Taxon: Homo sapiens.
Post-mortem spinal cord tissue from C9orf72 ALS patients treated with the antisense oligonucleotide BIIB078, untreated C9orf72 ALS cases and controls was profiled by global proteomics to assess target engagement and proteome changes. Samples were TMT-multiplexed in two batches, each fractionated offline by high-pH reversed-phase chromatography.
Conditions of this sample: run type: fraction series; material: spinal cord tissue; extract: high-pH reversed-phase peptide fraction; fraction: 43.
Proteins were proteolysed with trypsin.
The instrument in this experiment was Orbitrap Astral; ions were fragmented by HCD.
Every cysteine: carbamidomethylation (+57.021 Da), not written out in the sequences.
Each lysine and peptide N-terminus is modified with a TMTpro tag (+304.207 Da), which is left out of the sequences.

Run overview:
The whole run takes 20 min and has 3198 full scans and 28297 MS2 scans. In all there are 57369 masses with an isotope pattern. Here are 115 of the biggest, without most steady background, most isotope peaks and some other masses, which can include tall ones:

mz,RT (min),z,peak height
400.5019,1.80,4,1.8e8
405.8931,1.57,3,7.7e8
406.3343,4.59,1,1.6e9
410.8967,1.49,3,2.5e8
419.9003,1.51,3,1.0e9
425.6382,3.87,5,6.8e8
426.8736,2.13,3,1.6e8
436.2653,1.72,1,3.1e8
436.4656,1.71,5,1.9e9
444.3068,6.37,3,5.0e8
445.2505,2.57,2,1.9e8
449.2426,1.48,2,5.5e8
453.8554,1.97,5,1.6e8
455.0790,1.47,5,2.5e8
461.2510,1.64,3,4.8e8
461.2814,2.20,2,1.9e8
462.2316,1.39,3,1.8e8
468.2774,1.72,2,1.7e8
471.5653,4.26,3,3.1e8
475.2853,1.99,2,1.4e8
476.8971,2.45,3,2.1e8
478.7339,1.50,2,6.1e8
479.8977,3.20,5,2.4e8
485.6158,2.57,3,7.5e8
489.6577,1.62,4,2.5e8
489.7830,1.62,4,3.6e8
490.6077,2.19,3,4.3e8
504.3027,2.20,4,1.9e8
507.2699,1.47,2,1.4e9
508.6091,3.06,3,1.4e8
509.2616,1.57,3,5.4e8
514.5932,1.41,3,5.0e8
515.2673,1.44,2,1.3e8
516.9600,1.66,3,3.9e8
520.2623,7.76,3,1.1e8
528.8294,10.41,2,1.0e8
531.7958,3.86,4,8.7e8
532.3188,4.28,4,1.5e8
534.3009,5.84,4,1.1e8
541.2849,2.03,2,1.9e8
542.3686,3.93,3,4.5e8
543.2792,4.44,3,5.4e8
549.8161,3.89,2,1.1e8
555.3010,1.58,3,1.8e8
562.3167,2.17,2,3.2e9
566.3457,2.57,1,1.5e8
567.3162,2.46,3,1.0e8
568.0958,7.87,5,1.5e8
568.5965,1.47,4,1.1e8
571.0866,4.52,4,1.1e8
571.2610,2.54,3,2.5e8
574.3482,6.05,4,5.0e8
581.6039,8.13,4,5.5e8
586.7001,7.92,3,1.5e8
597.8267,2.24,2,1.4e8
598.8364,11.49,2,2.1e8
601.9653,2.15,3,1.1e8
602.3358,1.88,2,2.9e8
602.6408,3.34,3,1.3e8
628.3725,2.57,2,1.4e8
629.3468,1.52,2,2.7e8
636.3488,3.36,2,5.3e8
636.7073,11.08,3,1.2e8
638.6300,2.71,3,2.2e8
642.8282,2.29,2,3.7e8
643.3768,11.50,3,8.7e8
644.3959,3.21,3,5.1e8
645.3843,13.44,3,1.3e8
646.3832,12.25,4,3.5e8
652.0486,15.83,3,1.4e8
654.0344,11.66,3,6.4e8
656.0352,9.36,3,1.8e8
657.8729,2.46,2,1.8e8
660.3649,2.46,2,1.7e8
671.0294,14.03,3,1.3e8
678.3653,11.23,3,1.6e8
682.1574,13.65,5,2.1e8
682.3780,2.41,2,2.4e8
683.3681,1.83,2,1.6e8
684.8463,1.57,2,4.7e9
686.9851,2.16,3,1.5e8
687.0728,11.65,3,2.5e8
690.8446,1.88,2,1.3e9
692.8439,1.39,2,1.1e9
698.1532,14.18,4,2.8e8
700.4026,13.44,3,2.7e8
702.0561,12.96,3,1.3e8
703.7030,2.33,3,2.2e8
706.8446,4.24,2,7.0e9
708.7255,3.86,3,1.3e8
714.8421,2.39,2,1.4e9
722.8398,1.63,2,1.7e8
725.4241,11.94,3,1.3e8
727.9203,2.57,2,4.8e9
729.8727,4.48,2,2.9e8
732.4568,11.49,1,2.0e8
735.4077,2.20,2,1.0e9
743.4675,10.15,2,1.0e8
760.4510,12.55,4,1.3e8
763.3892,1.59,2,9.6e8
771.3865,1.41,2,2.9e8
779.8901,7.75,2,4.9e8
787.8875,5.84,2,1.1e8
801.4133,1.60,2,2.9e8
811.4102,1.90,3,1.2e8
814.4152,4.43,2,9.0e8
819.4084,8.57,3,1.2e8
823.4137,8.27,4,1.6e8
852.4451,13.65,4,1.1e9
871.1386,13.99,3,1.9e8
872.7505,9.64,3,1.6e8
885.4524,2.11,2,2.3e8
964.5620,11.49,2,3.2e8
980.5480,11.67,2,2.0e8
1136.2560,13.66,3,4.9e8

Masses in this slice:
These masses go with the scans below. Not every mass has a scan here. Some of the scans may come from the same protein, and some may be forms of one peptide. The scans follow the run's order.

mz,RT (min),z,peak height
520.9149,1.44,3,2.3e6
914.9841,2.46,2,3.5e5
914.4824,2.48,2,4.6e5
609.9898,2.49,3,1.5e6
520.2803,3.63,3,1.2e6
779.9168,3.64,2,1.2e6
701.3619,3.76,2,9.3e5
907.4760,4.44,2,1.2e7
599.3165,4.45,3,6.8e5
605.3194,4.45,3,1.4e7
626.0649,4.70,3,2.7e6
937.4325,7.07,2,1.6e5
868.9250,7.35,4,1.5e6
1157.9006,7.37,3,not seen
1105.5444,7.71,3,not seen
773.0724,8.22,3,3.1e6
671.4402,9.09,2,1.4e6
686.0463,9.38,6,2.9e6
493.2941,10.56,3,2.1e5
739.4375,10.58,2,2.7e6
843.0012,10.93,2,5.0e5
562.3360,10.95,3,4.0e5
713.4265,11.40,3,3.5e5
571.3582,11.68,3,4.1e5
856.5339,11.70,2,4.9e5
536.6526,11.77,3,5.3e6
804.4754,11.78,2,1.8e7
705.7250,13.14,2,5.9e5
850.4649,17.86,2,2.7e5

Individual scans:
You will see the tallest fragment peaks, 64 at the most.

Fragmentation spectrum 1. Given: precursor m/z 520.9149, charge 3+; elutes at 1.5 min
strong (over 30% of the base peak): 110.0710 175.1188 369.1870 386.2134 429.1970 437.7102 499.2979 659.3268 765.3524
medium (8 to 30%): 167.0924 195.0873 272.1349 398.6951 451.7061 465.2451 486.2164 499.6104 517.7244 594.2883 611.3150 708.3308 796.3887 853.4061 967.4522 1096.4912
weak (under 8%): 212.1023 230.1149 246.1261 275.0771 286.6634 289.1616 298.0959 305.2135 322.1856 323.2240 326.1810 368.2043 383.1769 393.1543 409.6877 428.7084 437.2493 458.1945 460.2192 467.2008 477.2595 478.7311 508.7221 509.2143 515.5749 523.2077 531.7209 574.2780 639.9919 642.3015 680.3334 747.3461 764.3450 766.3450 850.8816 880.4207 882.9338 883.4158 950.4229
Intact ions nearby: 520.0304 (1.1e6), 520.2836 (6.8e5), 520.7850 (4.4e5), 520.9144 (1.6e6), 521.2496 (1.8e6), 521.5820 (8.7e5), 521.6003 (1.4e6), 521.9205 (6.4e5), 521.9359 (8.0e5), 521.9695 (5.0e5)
First choice: CENGHCIPNR - secure, 99%
Fragment annotation: 175.1188 -> y1, 289.1616 -> y2, 386.2134 -> y3, 499.2979 -> y4, 659.3268 -> y5, 796.3887 -> y6, 398.6951 -> y6 2+, 853.4061 -> y7, 967.4522 -> y8, 1096.4912 -> y9, 465.2451 -> b1, 594.2883 -> b2, 708.3308 -> b3, 765.3524 -> b4, 451.7061 -> b5 2+, 531.7209 -> b6 2+, 272.1349 -> y2-NH3, 368.2043 -> y3-H2O, 369.1870 -> y3-NH3, 642.3015 -> y5-NH3, 950.4229 -> y8-NH3, 747.3461 -> b4-H2O, 523.2077 -> b6-NH3 2+, 437.2493 -> a1, 680.3334 -> a3, 167.0924 -> GH-CO internal, 195.0873 -> GH internal, 212.1023 -> PN internal, 298.0959 -> HC internal, 110.0710 -> imm. H, 305.2135 -> whole tag

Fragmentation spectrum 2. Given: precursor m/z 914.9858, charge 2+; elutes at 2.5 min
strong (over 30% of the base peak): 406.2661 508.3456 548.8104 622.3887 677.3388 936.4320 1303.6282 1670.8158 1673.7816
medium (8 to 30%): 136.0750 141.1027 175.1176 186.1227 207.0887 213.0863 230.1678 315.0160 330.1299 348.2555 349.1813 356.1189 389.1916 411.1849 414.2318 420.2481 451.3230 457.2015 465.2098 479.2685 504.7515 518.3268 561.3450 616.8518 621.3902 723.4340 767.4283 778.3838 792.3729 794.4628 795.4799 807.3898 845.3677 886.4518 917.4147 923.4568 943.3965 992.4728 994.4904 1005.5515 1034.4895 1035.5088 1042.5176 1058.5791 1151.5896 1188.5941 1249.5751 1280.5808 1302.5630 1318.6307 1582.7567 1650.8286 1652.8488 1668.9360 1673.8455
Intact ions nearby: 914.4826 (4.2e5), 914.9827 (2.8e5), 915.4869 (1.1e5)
First choice: DGEAEEVATNGK as its M+1 isotope - secure, 99%
Fragment annotation: 451.3230 -> y1, 508.3456 -> y2, 622.3887 -> y3, 723.4340 -> y4, 794.4628 -> y5, 420.2481 -> b1, 677.3388 -> b4, 1034.4895 -> b7, 1005.5515 -> y7-NH3, 917.4147 -> b6-H2O, 1188.5941 -> b9-H2O

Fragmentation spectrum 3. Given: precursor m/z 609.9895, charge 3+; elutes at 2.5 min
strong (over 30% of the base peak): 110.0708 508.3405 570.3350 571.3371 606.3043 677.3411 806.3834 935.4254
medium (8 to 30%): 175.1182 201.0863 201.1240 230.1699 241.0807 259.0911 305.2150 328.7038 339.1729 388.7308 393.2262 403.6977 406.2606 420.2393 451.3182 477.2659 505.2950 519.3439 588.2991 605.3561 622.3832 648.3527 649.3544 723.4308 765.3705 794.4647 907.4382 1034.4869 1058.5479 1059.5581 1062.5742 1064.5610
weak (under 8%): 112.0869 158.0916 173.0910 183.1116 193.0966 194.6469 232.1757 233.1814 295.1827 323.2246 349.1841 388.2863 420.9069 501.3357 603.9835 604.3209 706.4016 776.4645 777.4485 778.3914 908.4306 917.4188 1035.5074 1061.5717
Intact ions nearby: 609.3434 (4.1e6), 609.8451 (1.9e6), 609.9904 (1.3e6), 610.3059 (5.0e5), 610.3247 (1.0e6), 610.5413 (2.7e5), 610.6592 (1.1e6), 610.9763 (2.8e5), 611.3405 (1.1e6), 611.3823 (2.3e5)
First choice: DGEAEEVATNGK - secure, 99%
Fragment annotation: 451.3182 -> y1, 508.3405 -> y2, 622.3832 -> y3, 723.4308 -> y4, 794.4647 -> y5, 420.2393 -> b1, 477.2659 -> b2, 606.3043 -> b3, 677.3411 -> b4, 806.3834 -> b5, 935.4254 -> b6, 1034.4869 -> b7, 605.3561 -> y3-NH3, 706.4016 -> y4-NH3, 776.4645 -> y5-H2O, 777.4485 -> y5-NH3, 388.7308 -> y5-H2O 2+, 588.2991 -> b3-H2O, 917.4188 -> b6-H2O, 778.3914 -> a5, 603.9835 -> precursor-H2O 3+, 173.0910 -> AT internal, 201.0863 -> EA internal, 241.0807 -> EE-H2O internal, 259.0911 -> EE internal, 305.2150 -> whole tag, 604.3209 -> precursor-H2O 3+ 13C

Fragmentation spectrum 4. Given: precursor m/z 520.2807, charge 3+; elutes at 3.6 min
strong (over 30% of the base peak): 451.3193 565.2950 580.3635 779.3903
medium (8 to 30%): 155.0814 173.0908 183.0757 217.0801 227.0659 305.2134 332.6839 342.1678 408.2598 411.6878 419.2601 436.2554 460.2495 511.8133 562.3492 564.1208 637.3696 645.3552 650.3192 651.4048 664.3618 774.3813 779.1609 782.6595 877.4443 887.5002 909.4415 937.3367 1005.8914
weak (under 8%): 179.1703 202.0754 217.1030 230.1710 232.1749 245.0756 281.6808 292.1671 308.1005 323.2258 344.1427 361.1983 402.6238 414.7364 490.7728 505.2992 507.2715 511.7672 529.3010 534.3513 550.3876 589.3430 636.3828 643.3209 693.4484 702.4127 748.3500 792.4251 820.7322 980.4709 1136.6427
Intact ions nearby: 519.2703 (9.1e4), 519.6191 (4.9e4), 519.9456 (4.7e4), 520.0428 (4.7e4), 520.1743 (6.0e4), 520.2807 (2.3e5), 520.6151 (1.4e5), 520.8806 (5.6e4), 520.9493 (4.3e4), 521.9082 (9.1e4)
First choice: MEVDEAEK - secure, 99%
Fragment annotation: 451.3193 -> y1, 580.3635 -> y2, 651.4048 -> y3, 436.2554 -> b1, 565.2950 -> b2, 664.3618 -> b3, 779.3903 -> b4, 562.3492 -> y2-H2O, 281.6808 -> y2-H2O 2+, 877.4443 -> y5-H2O, 408.2598 -> a1, 636.3828 -> a3, 217.0801 -> DE-CO internal, 227.0659 -> DE-H2O internal, 245.0756 -> DE internal, 344.1427 -> EVD internal, 305.2134 -> whole tag

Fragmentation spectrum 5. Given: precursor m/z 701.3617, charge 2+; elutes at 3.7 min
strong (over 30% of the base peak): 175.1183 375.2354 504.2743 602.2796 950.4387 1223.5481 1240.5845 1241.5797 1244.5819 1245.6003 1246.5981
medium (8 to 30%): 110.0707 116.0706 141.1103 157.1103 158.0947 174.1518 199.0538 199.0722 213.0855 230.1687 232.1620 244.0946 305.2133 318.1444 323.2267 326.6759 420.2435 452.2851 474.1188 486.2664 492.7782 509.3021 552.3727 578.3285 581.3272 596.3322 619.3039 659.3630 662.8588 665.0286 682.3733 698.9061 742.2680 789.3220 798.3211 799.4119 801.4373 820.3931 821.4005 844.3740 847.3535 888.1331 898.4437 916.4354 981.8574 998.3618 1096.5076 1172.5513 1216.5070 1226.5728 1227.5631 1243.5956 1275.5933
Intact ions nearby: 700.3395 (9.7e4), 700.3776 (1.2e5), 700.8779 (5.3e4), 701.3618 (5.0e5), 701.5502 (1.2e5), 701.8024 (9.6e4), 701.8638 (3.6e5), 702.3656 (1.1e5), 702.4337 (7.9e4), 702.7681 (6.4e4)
First choice: FETTDESLR - secure, 99%
Fragment annotation: 175.1183 -> y1, 375.2354 -> y3, 504.2743 -> y4, 619.3039 -> y5, 821.4005 -> y7, 950.4387 -> y8, 452.2851 -> b1, 581.3272 -> b2, 682.3733 -> b3, 898.4437 -> b5, 158.0947 -> y1-NH3, 486.2664 -> y4-H2O, 602.2796 -> y5-NH3, 1096.5076 -> b7-H2O, 305.2133 -> whole tag

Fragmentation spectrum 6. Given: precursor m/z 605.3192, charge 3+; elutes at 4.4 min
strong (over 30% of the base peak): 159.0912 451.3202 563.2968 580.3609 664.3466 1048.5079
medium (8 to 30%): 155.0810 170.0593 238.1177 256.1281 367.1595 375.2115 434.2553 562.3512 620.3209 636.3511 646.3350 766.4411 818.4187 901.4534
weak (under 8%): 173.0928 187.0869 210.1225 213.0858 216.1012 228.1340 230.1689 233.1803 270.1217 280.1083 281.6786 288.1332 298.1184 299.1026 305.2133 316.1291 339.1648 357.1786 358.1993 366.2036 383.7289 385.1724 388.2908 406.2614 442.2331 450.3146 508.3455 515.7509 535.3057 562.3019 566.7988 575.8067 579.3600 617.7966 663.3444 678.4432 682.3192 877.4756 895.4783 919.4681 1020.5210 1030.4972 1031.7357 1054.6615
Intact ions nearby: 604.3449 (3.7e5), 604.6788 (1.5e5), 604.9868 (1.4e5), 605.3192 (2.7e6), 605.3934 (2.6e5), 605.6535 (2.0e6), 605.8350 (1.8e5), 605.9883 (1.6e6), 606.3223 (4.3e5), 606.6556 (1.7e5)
First choice: EETPGTEWEK - secure, 99%
Fragment annotation: 451.3202 -> y1, 580.3609 -> y2, 766.4411 -> y3, 383.7289 -> y3 2+, 895.4783 -> y4, 575.8067 -> y7 2+, 434.2553 -> b1, 563.2968 -> b2, 664.3466 -> b3, 818.4187 -> b5, 919.4681 -> b6, 1048.5079 -> b7, 562.3512 -> y2-H2O, 281.6786 -> y2-H2O 2+, 375.2115 -> y3-NH3 2+, 877.4756 -> y4-H2O, 566.7988 -> y7-H2O 2+, 646.3350 -> b3-H2O, 901.4534 -> b6-H2O, 1030.4972 -> b7-H2O, 406.2614 -> a1, 535.3057 -> a2, 636.3511 -> a3, 1020.5210 -> a7, 155.0810 -> PG internal, 238.1177 -> TPG-H2O internal, 256.1281 -> TPG internal, 288.1332 -> EW-CO internal, 298.1184 -> EW-H2O internal, 316.1291 -> EW internal, 357.1786 -> TPGT internal, 385.1724 -> ETPG internal, 159.0912 -> imm. W, 305.2133 -> whole tag

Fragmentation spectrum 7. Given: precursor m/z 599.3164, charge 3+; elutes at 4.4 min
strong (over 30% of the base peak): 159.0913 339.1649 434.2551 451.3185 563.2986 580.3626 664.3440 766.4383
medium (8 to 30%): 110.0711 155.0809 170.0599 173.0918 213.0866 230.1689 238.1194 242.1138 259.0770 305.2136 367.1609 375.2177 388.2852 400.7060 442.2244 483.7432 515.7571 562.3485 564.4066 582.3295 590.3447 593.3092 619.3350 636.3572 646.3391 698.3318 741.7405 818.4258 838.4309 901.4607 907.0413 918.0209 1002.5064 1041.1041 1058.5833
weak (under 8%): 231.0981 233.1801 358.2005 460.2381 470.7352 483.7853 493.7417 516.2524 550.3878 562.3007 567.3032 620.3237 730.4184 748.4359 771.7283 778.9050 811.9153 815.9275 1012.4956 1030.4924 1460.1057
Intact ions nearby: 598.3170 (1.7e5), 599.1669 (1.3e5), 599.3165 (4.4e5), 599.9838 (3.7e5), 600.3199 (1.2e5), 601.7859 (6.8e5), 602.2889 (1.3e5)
Against scan 6, this peptide measures about 18.01 Da lighter. Recurring here: scan 6's b1, b2, b3, b5, y1, y2 and y3. Shifted by that mass: scan 6's b7 to 1030.4924.
First choice: EETPGTE[-18.0106]WEK - uncertain, 55%; EETPGT[-18.0106]EWEK - outside chance, 35%
Positional isomers that this scan does not fully resolve.
Fragment annotation, assuming the first: 451.3185 -> y1, 580.3626 -> y2, 766.4383 -> y3, 434.2551 -> b1, 563.2986 -> b2, 664.3440 -> b3, 818.4258 -> b5, 1030.4924 -> b7, 562.3485 -> y2-H2O, 748.4359 -> y3-H2O, 646.3391 -> b3-H2O, 901.4607 -> b6-H2O, 1012.4956 -> b7-H2O, 636.3572 -> a3, 1002.5064 -> a7, 593.3092 -> precursor-H2O 3+, 155.0809 -> PG internal, 213.0866 -> TE[-18.0106] internal, 231.0981 -> ET internal, 367.1609 -> PGTE[-18.0106] internal, 159.0913 -> imm. W, 305.2136 -> whole tag

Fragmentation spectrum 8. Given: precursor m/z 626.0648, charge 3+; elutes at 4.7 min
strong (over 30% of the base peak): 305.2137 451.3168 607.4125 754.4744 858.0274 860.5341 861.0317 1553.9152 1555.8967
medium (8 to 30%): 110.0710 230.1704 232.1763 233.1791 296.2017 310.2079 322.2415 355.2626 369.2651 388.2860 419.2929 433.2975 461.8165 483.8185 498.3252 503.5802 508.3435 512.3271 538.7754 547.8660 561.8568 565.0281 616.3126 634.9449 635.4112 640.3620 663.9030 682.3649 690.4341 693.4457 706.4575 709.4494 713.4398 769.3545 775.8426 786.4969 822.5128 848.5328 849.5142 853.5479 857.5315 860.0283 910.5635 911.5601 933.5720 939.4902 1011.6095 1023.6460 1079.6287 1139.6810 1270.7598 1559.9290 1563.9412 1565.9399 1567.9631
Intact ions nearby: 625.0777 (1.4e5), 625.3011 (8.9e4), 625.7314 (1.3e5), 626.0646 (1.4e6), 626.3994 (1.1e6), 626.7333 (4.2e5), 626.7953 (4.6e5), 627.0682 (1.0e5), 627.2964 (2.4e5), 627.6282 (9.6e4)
First choice: KQTGVFGVK - secure, 99%
Fragment annotation: 451.3168 -> y1, 607.4125 -> y3, 754.4744 -> y4, 853.5479 -> y5, 910.5635 -> y6, 1011.6095 -> y7, 1139.6810 -> y8, 369.2651 -> b1 2+, 433.2975 -> b2 2+, 483.8185 -> b3 2+, 1023.6460 -> b4, 512.3271 -> b4 2+, 561.8568 -> b5 2+, 663.9030 -> b7 2+, 713.4398 -> b8 2+, 848.5328 -> b2-NH3, 305.2137 -> whole tag, 911.5601 -> y6 13C

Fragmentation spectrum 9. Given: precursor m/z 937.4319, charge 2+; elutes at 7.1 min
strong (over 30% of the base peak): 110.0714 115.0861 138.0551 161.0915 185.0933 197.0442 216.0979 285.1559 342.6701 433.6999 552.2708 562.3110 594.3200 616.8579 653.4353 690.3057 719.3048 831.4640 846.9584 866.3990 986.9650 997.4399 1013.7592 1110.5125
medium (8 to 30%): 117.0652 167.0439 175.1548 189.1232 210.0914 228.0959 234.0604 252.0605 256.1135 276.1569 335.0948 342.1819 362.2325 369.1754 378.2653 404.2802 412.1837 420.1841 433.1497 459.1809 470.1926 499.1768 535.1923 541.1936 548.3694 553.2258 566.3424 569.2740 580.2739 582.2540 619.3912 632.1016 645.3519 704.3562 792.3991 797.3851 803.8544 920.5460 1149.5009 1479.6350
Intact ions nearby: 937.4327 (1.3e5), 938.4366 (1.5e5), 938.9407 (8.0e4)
First choice: DCSQAMLNGDTTSGL - probable, 85%; something else - outside chance, 15%
Fragment annotation: 189.1232 -> y2, 276.1569 -> y3, 580.2739 -> b2, 866.3990 -> b5, 997.4399 -> b6, 1110.5125 -> b7, 1479.6350 -> b11-H2O, 552.2708 -> a2

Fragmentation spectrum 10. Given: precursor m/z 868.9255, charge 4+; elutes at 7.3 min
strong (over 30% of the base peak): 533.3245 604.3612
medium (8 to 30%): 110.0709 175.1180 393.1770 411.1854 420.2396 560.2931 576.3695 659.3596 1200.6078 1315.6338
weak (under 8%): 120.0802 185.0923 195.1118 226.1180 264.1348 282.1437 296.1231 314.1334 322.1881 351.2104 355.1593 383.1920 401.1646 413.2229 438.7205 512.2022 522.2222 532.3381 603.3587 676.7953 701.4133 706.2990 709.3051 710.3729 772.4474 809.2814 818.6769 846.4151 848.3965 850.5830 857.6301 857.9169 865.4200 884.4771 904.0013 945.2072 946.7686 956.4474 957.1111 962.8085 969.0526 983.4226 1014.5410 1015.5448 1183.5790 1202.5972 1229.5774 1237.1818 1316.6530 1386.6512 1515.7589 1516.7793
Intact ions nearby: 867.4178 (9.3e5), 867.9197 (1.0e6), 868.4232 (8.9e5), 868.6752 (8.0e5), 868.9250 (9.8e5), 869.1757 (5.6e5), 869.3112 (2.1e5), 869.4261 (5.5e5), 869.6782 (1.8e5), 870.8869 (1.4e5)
First choice: DLAPPSEPSESFQEHTVDGENQIVFTHR as its M+2 isotope - probable, 90%
Fragment annotation: 175.1180 -> y1, 413.2229 -> y3, 560.2931 -> y4, 659.3596 -> y5, 772.4474 -> y6, 1200.6078 -> y10, 1315.6338 -> y11, 1515.7589 -> y13, 956.4474 -> y25 3+, 420.2396 -> b1, 533.3245 -> b2, 604.3612 -> b3, 701.4133 -> b4, 1014.5410 -> b7, 1183.5790 -> y10-NH3, 576.3695 -> a3, 185.0923 -> PS internal, 195.1118 -> PP internal, 264.1348 -> PPS-H2O internal, 282.1437 -> PPS internal, 296.1231 -> PSE-H2O internal, 314.1334 -> PSE internal, 401.1646 -> SEPS internal, 411.1854 -> PPSE internal, 110.0709 -> imm. H, 120.0802 -> imm. F, 1015.5448 -> b7 13C

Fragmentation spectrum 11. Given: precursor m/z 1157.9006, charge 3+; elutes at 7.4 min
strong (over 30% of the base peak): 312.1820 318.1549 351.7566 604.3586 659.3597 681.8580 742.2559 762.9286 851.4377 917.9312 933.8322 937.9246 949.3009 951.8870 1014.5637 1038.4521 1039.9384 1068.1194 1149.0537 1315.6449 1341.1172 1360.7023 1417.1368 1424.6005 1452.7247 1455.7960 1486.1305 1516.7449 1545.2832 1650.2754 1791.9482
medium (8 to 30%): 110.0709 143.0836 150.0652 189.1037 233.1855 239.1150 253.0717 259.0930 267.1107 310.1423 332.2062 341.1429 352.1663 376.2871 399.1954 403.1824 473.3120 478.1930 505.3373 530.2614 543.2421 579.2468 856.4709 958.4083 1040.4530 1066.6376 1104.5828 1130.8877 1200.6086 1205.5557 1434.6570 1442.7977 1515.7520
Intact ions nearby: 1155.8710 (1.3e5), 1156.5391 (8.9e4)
First choice: DLAPPSEPSESFQEHTVDGENQIVFTHR as its M+1 isotope - favoured, 75%; something else - outside chance, 25%
Fragment annotation: 312.1820 -> y2, 659.3597 -> y5, 1014.5637 -> y8, 1200.6086 -> y10, 1315.6449 -> y11, 1515.7520 -> y13, 604.3586 -> b3, 1341.1172 -> b22-H2O 2+, 505.3373 -> a2, 110.0709 -> imm. H, 1516.7449 -> y13 13C

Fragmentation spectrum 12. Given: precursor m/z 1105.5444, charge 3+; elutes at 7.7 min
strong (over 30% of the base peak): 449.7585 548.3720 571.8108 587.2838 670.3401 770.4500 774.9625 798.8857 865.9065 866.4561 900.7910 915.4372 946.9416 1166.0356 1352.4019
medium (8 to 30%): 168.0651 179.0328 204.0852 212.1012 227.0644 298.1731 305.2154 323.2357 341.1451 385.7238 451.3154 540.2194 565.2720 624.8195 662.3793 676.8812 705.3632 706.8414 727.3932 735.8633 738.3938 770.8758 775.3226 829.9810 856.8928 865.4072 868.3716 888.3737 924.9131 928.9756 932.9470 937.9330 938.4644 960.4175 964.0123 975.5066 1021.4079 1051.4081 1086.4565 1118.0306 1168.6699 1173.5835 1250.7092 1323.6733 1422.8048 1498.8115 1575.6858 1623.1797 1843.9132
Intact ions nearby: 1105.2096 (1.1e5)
First choice: TVQHQDCSPLSGDYVIEDVQGDDK as its M+1 isotope - uncertain, 50%; something else - uncertain, 50%
Fragment annotation: 451.3154 -> y1, 738.3938 -> y4, 866.4561 -> y5, 1843.9132 -> y14, 770.4500 -> b4, 385.7238 -> b4 2+, 449.7585 -> b5 2+, 1173.5835 -> b7, 587.2838 -> b7 2+, 735.8633 -> b10 2+, 865.4072 -> b13 2+, 946.9416 -> b14 2+, 770.8758 -> b11-NH3 2+, 798.8857 -> b12-H2O 2+, 856.8928 -> b13-NH3 2+, 937.9330 -> b14-H2O 2+, 1166.0356 -> b18-H2O 2+, 298.1731 -> SPL internal, 305.2154 -> whole tag, 865.9065 -> b13 2+ 13C

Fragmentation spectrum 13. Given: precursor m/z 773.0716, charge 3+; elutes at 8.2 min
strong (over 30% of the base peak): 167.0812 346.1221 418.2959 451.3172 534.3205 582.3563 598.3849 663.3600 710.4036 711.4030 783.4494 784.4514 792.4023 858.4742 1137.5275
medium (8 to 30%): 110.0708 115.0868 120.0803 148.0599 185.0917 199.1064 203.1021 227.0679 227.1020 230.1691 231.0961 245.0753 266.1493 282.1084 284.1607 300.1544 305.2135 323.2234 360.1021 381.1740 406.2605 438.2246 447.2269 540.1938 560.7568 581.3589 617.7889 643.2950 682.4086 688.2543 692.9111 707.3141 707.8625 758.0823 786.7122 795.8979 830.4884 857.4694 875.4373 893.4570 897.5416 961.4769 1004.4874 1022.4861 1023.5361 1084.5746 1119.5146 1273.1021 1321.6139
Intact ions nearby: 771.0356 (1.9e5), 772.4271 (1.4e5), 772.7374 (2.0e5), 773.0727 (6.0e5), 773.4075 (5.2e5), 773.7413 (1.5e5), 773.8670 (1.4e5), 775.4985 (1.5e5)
First choice: TQEETEDPSVIGEFK - secure, 99%
Fragment annotation: 451.3172 -> y1, 598.3849 -> y2, 784.4514 -> y4, 897.5416 -> y5, 406.2605 -> b1, 534.3205 -> b2, 663.3600 -> b3, 792.4023 -> b4, 893.4570 -> b5, 1022.4861 -> b6, 1137.5275 -> b7, 1321.6139 -> b9, 581.3589 -> y2-NH3, 710.4036 -> y3-NH3, 875.4373 -> b5-H2O, 1004.4874 -> b6-H2O, 1119.5146 -> b7-H2O, 266.1493 -> PSV-H2O internal, 284.1607 -> PSV internal, 300.1544 -> IGE internal, 346.1221 -> TED internal, 120.0803 -> imm. F, 305.2135 -> whole tag

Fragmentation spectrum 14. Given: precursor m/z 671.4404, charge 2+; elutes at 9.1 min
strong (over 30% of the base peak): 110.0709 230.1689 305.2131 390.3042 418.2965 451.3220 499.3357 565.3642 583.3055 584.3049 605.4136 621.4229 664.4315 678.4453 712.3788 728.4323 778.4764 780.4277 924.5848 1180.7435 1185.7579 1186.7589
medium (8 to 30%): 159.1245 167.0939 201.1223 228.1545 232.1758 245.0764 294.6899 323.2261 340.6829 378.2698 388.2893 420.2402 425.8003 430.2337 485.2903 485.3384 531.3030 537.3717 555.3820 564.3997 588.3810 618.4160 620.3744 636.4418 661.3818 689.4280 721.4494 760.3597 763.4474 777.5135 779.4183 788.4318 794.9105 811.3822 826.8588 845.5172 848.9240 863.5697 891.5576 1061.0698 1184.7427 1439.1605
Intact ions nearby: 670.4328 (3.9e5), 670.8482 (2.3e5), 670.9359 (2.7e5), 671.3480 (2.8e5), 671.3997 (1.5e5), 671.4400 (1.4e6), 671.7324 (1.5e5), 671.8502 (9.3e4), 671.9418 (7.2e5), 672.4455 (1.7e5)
First choice: LFVGGLK - uncertain, 60%; LFVGGIK - outside chance, 30%; IFVGGIK - outside chance, 5%
The I/L forms fit the peaks equally well.
Fragment annotation, assuming the first: 451.3220 -> y1, 564.3997 -> y2, 621.4229 -> y3, 678.4453 -> y4, 777.5135 -> y5, 924.5848 -> y6, 418.2965 -> b1, 565.3642 -> b2, 664.4315 -> b3, 721.4494 -> b4, 778.4764 -> b5, 891.5576 -> b6, 390.3042 -> a1, 537.3717 -> a2, 636.4418 -> a3, 305.2131 -> whole tag

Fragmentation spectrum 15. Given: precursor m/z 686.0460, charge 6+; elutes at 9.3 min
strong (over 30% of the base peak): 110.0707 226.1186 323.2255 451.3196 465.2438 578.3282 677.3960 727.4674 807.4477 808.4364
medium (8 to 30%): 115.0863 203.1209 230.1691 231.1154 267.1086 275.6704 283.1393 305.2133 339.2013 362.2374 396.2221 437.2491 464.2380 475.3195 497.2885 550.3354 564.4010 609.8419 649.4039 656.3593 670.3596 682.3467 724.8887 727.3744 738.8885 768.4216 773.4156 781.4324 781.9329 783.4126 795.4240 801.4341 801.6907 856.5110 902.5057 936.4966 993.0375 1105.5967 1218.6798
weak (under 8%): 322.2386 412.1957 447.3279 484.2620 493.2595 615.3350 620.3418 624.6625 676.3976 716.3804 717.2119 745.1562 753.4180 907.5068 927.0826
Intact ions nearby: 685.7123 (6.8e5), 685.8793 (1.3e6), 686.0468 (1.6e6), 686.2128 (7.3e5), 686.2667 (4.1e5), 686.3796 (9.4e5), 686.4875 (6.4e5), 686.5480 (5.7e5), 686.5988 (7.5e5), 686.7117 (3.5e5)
First choice: CIIWNTRDVILDDLSLTGEKMSDIYVK as its M+1 isotope - uncertain, 50%; something else - uncertain, 50%
Fragment annotation: 451.3196 -> y1, 465.2438 -> b1, 578.3282 -> b2, 437.2491 -> a1, 550.3354 -> a2, 305.2133 -> whole tag

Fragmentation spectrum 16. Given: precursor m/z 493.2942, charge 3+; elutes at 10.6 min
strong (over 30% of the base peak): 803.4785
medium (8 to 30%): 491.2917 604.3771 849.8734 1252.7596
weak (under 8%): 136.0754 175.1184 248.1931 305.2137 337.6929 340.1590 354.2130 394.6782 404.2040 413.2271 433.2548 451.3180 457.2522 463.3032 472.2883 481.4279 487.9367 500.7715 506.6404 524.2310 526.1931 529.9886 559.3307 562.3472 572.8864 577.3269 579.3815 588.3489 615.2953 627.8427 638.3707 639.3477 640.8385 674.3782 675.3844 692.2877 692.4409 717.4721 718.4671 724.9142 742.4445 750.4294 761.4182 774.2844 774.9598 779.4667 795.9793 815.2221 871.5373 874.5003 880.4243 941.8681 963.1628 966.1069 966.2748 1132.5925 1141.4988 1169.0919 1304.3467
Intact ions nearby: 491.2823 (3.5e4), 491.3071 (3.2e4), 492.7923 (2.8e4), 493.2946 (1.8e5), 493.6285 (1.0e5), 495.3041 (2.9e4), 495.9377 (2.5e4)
First choice: WLLSPSTTLR - secure, 99%
Fragment annotation: 175.1184 -> y1, 577.3269 -> y5, 674.3782 -> y6, 337.6929 -> y6 2+, 761.4182 -> y7, 874.5003 -> y8, 491.2917 -> b1, 604.3771 -> b2, 717.4721 -> b3, 472.2883 -> y4-H2O, 559.3307 -> y5-H2O, 463.3032 -> a1, 305.2137 -> whole tag

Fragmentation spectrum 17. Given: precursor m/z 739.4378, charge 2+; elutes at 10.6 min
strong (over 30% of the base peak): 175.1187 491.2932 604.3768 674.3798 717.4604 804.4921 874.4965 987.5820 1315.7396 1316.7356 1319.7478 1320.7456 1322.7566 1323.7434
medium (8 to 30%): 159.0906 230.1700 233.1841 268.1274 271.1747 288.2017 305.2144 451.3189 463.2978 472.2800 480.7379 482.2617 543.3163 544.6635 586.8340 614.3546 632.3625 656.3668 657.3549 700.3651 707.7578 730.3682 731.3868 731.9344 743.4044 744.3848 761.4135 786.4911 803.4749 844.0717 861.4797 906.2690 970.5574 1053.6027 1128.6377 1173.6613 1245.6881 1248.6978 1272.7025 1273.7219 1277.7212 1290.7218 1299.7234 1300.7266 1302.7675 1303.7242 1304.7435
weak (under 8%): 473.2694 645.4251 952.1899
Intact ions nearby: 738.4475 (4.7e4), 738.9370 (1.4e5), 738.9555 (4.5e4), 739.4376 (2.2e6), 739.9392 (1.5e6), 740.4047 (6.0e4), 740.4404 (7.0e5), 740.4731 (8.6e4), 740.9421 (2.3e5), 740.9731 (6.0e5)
Same neutral mass as scan 16, in a different charge state and at about the same time. Recurring here: scan 16's b1, b2, b3, y1, y6, y7 and y8.
First choice: WLLSPSTTLR - secure, 99%
Fragment annotation: 175.1187 -> y1, 288.2017 -> y2, 674.3798 -> y6, 761.4135 -> y7, 874.4965 -> y8, 987.5820 -> y9, 491.2932 -> b1, 604.3768 -> b2, 717.4604 -> b3, 804.4921 -> b4, 271.1747 -> y2-NH3, 473.2694 -> y4-NH3, 656.3668 -> y6-H2O, 657.3549 -> y6-NH3, 743.4044 -> y7-H2O, 744.3848 -> y7-NH3, 970.5574 -> b6-H2O, 463.2978 -> a1, 159.0906 -> imm. W, 305.2144 -> whole tag

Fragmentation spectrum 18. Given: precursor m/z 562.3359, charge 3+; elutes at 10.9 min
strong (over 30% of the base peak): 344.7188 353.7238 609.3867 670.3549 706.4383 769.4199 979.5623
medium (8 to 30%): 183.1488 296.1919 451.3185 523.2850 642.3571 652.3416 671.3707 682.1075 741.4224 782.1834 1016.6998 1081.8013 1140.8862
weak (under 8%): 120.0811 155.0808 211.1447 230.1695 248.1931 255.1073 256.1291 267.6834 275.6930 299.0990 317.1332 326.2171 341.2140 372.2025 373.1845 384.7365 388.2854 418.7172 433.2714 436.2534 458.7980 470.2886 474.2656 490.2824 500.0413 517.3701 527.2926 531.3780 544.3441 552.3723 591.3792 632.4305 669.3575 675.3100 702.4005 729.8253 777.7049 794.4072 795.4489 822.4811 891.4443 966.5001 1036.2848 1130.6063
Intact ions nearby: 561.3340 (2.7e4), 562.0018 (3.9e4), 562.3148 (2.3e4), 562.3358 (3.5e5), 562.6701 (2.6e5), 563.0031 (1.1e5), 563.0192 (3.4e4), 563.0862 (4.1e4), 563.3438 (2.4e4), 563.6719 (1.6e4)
First choice: MSFVPIPGTK - secure, 99%
Fragment annotation: 451.3185 -> y1, 552.3723 -> y2, 609.3867 -> y3, 706.4383 -> y4, 353.7238 -> y4 2+, 458.7980 -> y6 2+, 436.2534 -> b1, 523.2850 -> b2, 670.3549 -> b3, 769.4199 -> b4, 979.5623 -> b6, 267.6834 -> y2-H2O 2+, 591.3792 -> y3-H2O, 296.1919 -> y3-H2O 2+, 344.7188 -> y4-H2O 2+, 652.3416 -> b3-H2O, 642.3571 -> a3, 741.4224 -> a4, 155.0808 -> PG internal, 183.1488 -> PI-CO internal, 211.1447 -> PI internal, 256.1291 -> PGT internal, 120.0811 -> imm. F

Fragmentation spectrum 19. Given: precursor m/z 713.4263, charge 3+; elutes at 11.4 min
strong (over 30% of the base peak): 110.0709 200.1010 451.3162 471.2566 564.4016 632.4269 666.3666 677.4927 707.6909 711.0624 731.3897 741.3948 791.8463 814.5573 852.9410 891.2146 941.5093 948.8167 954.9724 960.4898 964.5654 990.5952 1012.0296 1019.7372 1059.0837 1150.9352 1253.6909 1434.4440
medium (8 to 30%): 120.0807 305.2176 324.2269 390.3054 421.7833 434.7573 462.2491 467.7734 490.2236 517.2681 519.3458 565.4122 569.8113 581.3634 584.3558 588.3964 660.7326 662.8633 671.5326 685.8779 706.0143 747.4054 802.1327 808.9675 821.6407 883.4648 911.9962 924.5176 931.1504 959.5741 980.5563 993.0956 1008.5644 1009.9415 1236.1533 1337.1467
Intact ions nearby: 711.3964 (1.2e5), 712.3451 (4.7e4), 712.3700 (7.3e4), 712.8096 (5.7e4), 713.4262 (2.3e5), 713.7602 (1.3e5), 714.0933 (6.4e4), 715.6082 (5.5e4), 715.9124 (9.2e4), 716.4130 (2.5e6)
First choice: YLCISLAQAHILK - secure, 99%
Fragment annotation: 451.3162 -> y1, 564.4016 -> y2, 677.4927 -> y3, 814.5573 -> y4, 581.3634 -> b2, 741.3948 -> b3, 941.5093 -> b5, 1253.6909 -> b8, 731.3897 -> b10 2+, 110.0709 -> imm. H, 305.2176 -> whole tag

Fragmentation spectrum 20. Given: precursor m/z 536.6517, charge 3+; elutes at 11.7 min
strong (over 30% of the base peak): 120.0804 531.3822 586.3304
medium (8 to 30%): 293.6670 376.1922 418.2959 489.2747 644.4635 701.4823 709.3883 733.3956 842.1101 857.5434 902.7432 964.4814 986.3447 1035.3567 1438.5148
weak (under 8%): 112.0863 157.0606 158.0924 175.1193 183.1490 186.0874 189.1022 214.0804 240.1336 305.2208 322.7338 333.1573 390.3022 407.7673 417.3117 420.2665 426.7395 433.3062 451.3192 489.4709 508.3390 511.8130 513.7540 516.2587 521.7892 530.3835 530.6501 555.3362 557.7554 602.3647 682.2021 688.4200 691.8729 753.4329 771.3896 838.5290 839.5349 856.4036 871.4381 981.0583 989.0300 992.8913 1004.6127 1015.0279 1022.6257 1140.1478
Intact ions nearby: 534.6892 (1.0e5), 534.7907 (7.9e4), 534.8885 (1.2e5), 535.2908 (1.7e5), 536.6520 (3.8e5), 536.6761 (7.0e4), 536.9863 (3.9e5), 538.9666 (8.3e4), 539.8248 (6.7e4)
First choice: ILIGSSFPLSGGR - secure, 99%
Fragment annotation: 175.1193 -> y1, 376.1922 -> y4, 489.2747 -> y5, 586.3304 -> y6, 293.6670 -> y6 2+, 733.3956 -> y7, 964.4814 -> y10, 418.2959 -> b1, 531.3822 -> b2, 644.4635 -> b3, 701.4823 -> b4, 1022.6257 -> b7, 158.0924 -> y1-NH3, 857.5434 -> b6-H2O, 1004.6127 -> b7-H2O, 390.3022 -> a1, 530.6501 -> precursor-H2O 3+, 112.0863 -> imm. R-NH3, 120.0804 -> imm. F

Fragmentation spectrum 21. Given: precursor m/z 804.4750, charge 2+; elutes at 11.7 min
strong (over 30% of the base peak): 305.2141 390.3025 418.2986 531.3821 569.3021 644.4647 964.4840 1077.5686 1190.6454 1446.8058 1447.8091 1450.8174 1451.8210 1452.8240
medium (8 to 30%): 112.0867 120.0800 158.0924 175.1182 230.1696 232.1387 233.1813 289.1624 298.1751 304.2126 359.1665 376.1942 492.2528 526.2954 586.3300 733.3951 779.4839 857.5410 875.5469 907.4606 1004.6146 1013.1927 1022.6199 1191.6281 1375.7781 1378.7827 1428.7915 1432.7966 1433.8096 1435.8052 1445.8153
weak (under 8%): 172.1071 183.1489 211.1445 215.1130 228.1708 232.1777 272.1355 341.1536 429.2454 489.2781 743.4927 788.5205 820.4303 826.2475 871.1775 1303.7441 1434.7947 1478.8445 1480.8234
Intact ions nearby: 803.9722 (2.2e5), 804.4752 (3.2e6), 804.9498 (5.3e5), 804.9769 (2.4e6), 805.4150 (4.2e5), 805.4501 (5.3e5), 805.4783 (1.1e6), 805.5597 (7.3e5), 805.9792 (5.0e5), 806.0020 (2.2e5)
Same neutral mass as scan 20, at another charge and at about the same time. Shared peaks include scan 20's b3, b7, y1, y4, y5, y6, y7 and y10.
First choice: ILIGSSFPLSGGR - secure, 99%
Fragment annotation: 175.1182 -> y1, 232.1387 -> y2, 289.1624 -> y3, 376.1942 -> y4, 489.2781 -> y5, 586.3300 -> y6, 733.3951 -> y7, 820.4303 -> y8, 907.4606 -> y9, 964.4840 -> y10, 1077.5686 -> y11, 1190.6454 -> y12, 418.2986 -> b1, 531.3821 -> b2, 644.4647 -> b3, 788.5205 -> b5, 875.5469 -> b6, 1022.6199 -> b7, 158.0924 -> y1-NH3, 215.1130 -> y2-NH3, 272.1355 -> y3-NH3, 359.1665 -> y4-NH3, 569.3021 -> y6-NH3, 857.5410 -> b6-H2O, 1004.6146 -> b7-H2O, 390.3025 -> a1, 183.1489 -> PL-CO internal, 211.1445 -> PL internal, 298.1751 -> PLS internal, 112.0867 -> imm. R-NH3, 120.0800 -> imm. F, 305.2141 -> whole tag

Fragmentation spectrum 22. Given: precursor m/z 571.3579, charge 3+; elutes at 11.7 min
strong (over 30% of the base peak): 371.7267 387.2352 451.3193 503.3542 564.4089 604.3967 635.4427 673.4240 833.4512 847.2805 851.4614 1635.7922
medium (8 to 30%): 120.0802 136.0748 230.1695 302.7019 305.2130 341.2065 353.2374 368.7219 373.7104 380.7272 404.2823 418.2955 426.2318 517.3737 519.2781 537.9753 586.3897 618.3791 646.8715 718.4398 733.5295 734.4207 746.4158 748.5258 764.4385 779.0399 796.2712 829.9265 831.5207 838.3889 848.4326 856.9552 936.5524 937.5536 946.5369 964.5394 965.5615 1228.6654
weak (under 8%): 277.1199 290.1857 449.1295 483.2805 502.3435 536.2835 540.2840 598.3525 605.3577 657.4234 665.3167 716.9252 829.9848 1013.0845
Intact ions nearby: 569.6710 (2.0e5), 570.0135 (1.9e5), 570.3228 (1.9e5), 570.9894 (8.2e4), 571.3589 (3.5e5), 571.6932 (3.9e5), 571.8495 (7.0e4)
First choice: VVTCSLLALK - secure, 99%
Fragment annotation: 451.3193 -> y1, 564.4089 -> y2, 635.4427 -> y3, 748.5258 -> y4, 605.3577 -> y8 2+, 404.2823 -> b1, 503.3542 -> b2, 604.3967 -> b3, 764.4385 -> b4, 851.4614 -> b5, 964.5394 -> b6, 586.3897 -> b3-H2O, 746.4158 -> b4-H2O, 833.4512 -> b5-H2O, 946.5369 -> b6-H2O, 936.5524 -> a6, 305.2130 -> whole tag, 937.5536 -> a6 13C

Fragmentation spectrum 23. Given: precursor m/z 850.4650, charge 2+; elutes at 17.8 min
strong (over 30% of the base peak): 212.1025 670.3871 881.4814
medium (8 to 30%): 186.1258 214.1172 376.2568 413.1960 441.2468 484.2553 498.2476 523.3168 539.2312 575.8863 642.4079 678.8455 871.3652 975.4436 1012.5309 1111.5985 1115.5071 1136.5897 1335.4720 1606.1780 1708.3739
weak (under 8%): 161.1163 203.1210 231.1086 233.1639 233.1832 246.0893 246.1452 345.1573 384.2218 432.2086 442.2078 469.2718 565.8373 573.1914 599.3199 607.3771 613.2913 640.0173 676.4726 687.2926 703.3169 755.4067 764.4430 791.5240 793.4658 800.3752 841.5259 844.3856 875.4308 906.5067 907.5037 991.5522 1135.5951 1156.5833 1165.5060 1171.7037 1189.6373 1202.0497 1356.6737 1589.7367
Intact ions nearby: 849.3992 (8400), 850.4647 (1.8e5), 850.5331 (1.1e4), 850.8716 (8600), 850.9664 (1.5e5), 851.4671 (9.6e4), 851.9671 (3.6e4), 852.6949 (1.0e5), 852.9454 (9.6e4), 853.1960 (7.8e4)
First choice: AFFPNMVNMIVL - secure, 98%
Fragment annotation: 376.2568 -> b1, 523.3168 -> b2, 670.3871 -> b3, 881.4814 -> b5, 1012.5309 -> b6, 1111.5985 -> b7, 1356.6737 -> b9, 345.1573 -> NMV internal, 442.2078 -> PNMV internal, 687.2926 -> PNMVNM internal

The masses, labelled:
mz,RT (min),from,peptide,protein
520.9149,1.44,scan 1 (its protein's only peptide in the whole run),CENGHCIPNR,SORL1 (rests on one peptide)
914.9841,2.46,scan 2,DGEAEEVATNGK as its M+1 isotope,PADI2
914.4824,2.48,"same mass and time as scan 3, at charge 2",DGEAEEVATNGK,PADI2
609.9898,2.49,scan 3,DGEAEEVATNGK,PADI2
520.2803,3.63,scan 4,MEVDEAEK,PSMD1
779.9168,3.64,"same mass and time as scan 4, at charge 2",MEVDEAEK,PSMD1
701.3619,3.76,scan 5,FETTDESLR,HNRNPA1 (or a close relative)
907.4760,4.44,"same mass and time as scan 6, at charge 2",EETPGTEWEK,CLTB
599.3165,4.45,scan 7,EETPGTE[-18.0106]WEK (site uncertain),CLTB
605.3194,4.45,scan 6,EETPGTEWEK,CLTB
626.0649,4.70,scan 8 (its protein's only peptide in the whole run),KQTGVFGVK,ABR (or a close relative) (rests on one peptide)
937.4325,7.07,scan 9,DCSQAMLNGDTTSGL,TNC
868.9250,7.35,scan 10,DLAPPSEPSESFQEHTVDGENQIVFTHR as its M+2 isotope,TNC
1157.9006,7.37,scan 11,DLAPPSEPSESFQEHTVDGENQIVFTHR as its M+1 isotope (uncertain),"TNC, if the peptide is right"
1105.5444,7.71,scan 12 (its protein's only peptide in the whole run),TVQHQDCSPLSGDYVIEDVQGDDK as its M+1 isotope (only a guess),"METTL13, if the peptide is right (rests on one peptide)"
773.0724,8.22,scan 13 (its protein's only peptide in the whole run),TQEETEDPSVIGEFK,DYSF (rests on one peptide)
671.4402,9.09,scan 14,LFVGGLK (I or L uncertain),HNRNPA1 (or a close relative)
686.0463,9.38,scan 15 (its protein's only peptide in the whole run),CIIWNTRDVILDDLSLTGEKMSDIYVK as its M+1 isotope (uncertain),"DYSF, if the peptide is right (rests on one peptide)"
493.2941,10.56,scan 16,WLLSPSTTLR,PADI2
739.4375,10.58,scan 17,WLLSPSTTLR,PADI2
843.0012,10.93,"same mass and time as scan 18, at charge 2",MSFVPIPGTK,PADI2
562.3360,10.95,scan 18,MSFVPIPGTK,PADI2
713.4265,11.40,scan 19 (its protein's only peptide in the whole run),YLCISLAQAHILK,METTL13 (rests on one peptide)
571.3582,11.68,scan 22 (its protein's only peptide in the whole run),VVTCSLLALK,LTN1 (rests on one peptide)
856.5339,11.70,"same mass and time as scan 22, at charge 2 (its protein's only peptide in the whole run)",VVTCSLLALK,LTN1 (rests on one peptide)
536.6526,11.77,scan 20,ILIGSSFPLSGGR,PADI2
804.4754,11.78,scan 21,ILIGSSFPLSGGR,PADI2
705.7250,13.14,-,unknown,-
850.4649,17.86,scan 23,AFFPNMVNMIVL,PADI2 (or a close relative)

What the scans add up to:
- Scans 2, 3, 16, 17, 18, 20, 21 and 23: 5 peptides of Protein-arginine deiminase type-2 (PADI2, Q9Y2J8). These scans cover residues 55-66, 69-78, 429-441, 476-485 and 583-594 of its 665 residues. 1 of the peptides could also come from a close relative.
- Scans 5 and 14: 2 peptides of Heterogeneous nuclear ribonucleoprotein A1 (HNRNPA1, P09651). These scans cover residues 23-31 and 107-113 of its 372 residues. Each could also come from a close relative.
- Scans 9 and 10: 2 peptides of Tenascin (TNC, P24821). These scans cover residues 76-103 and 1983-1997 of its 2201 residues. Scan 11 may belong here too.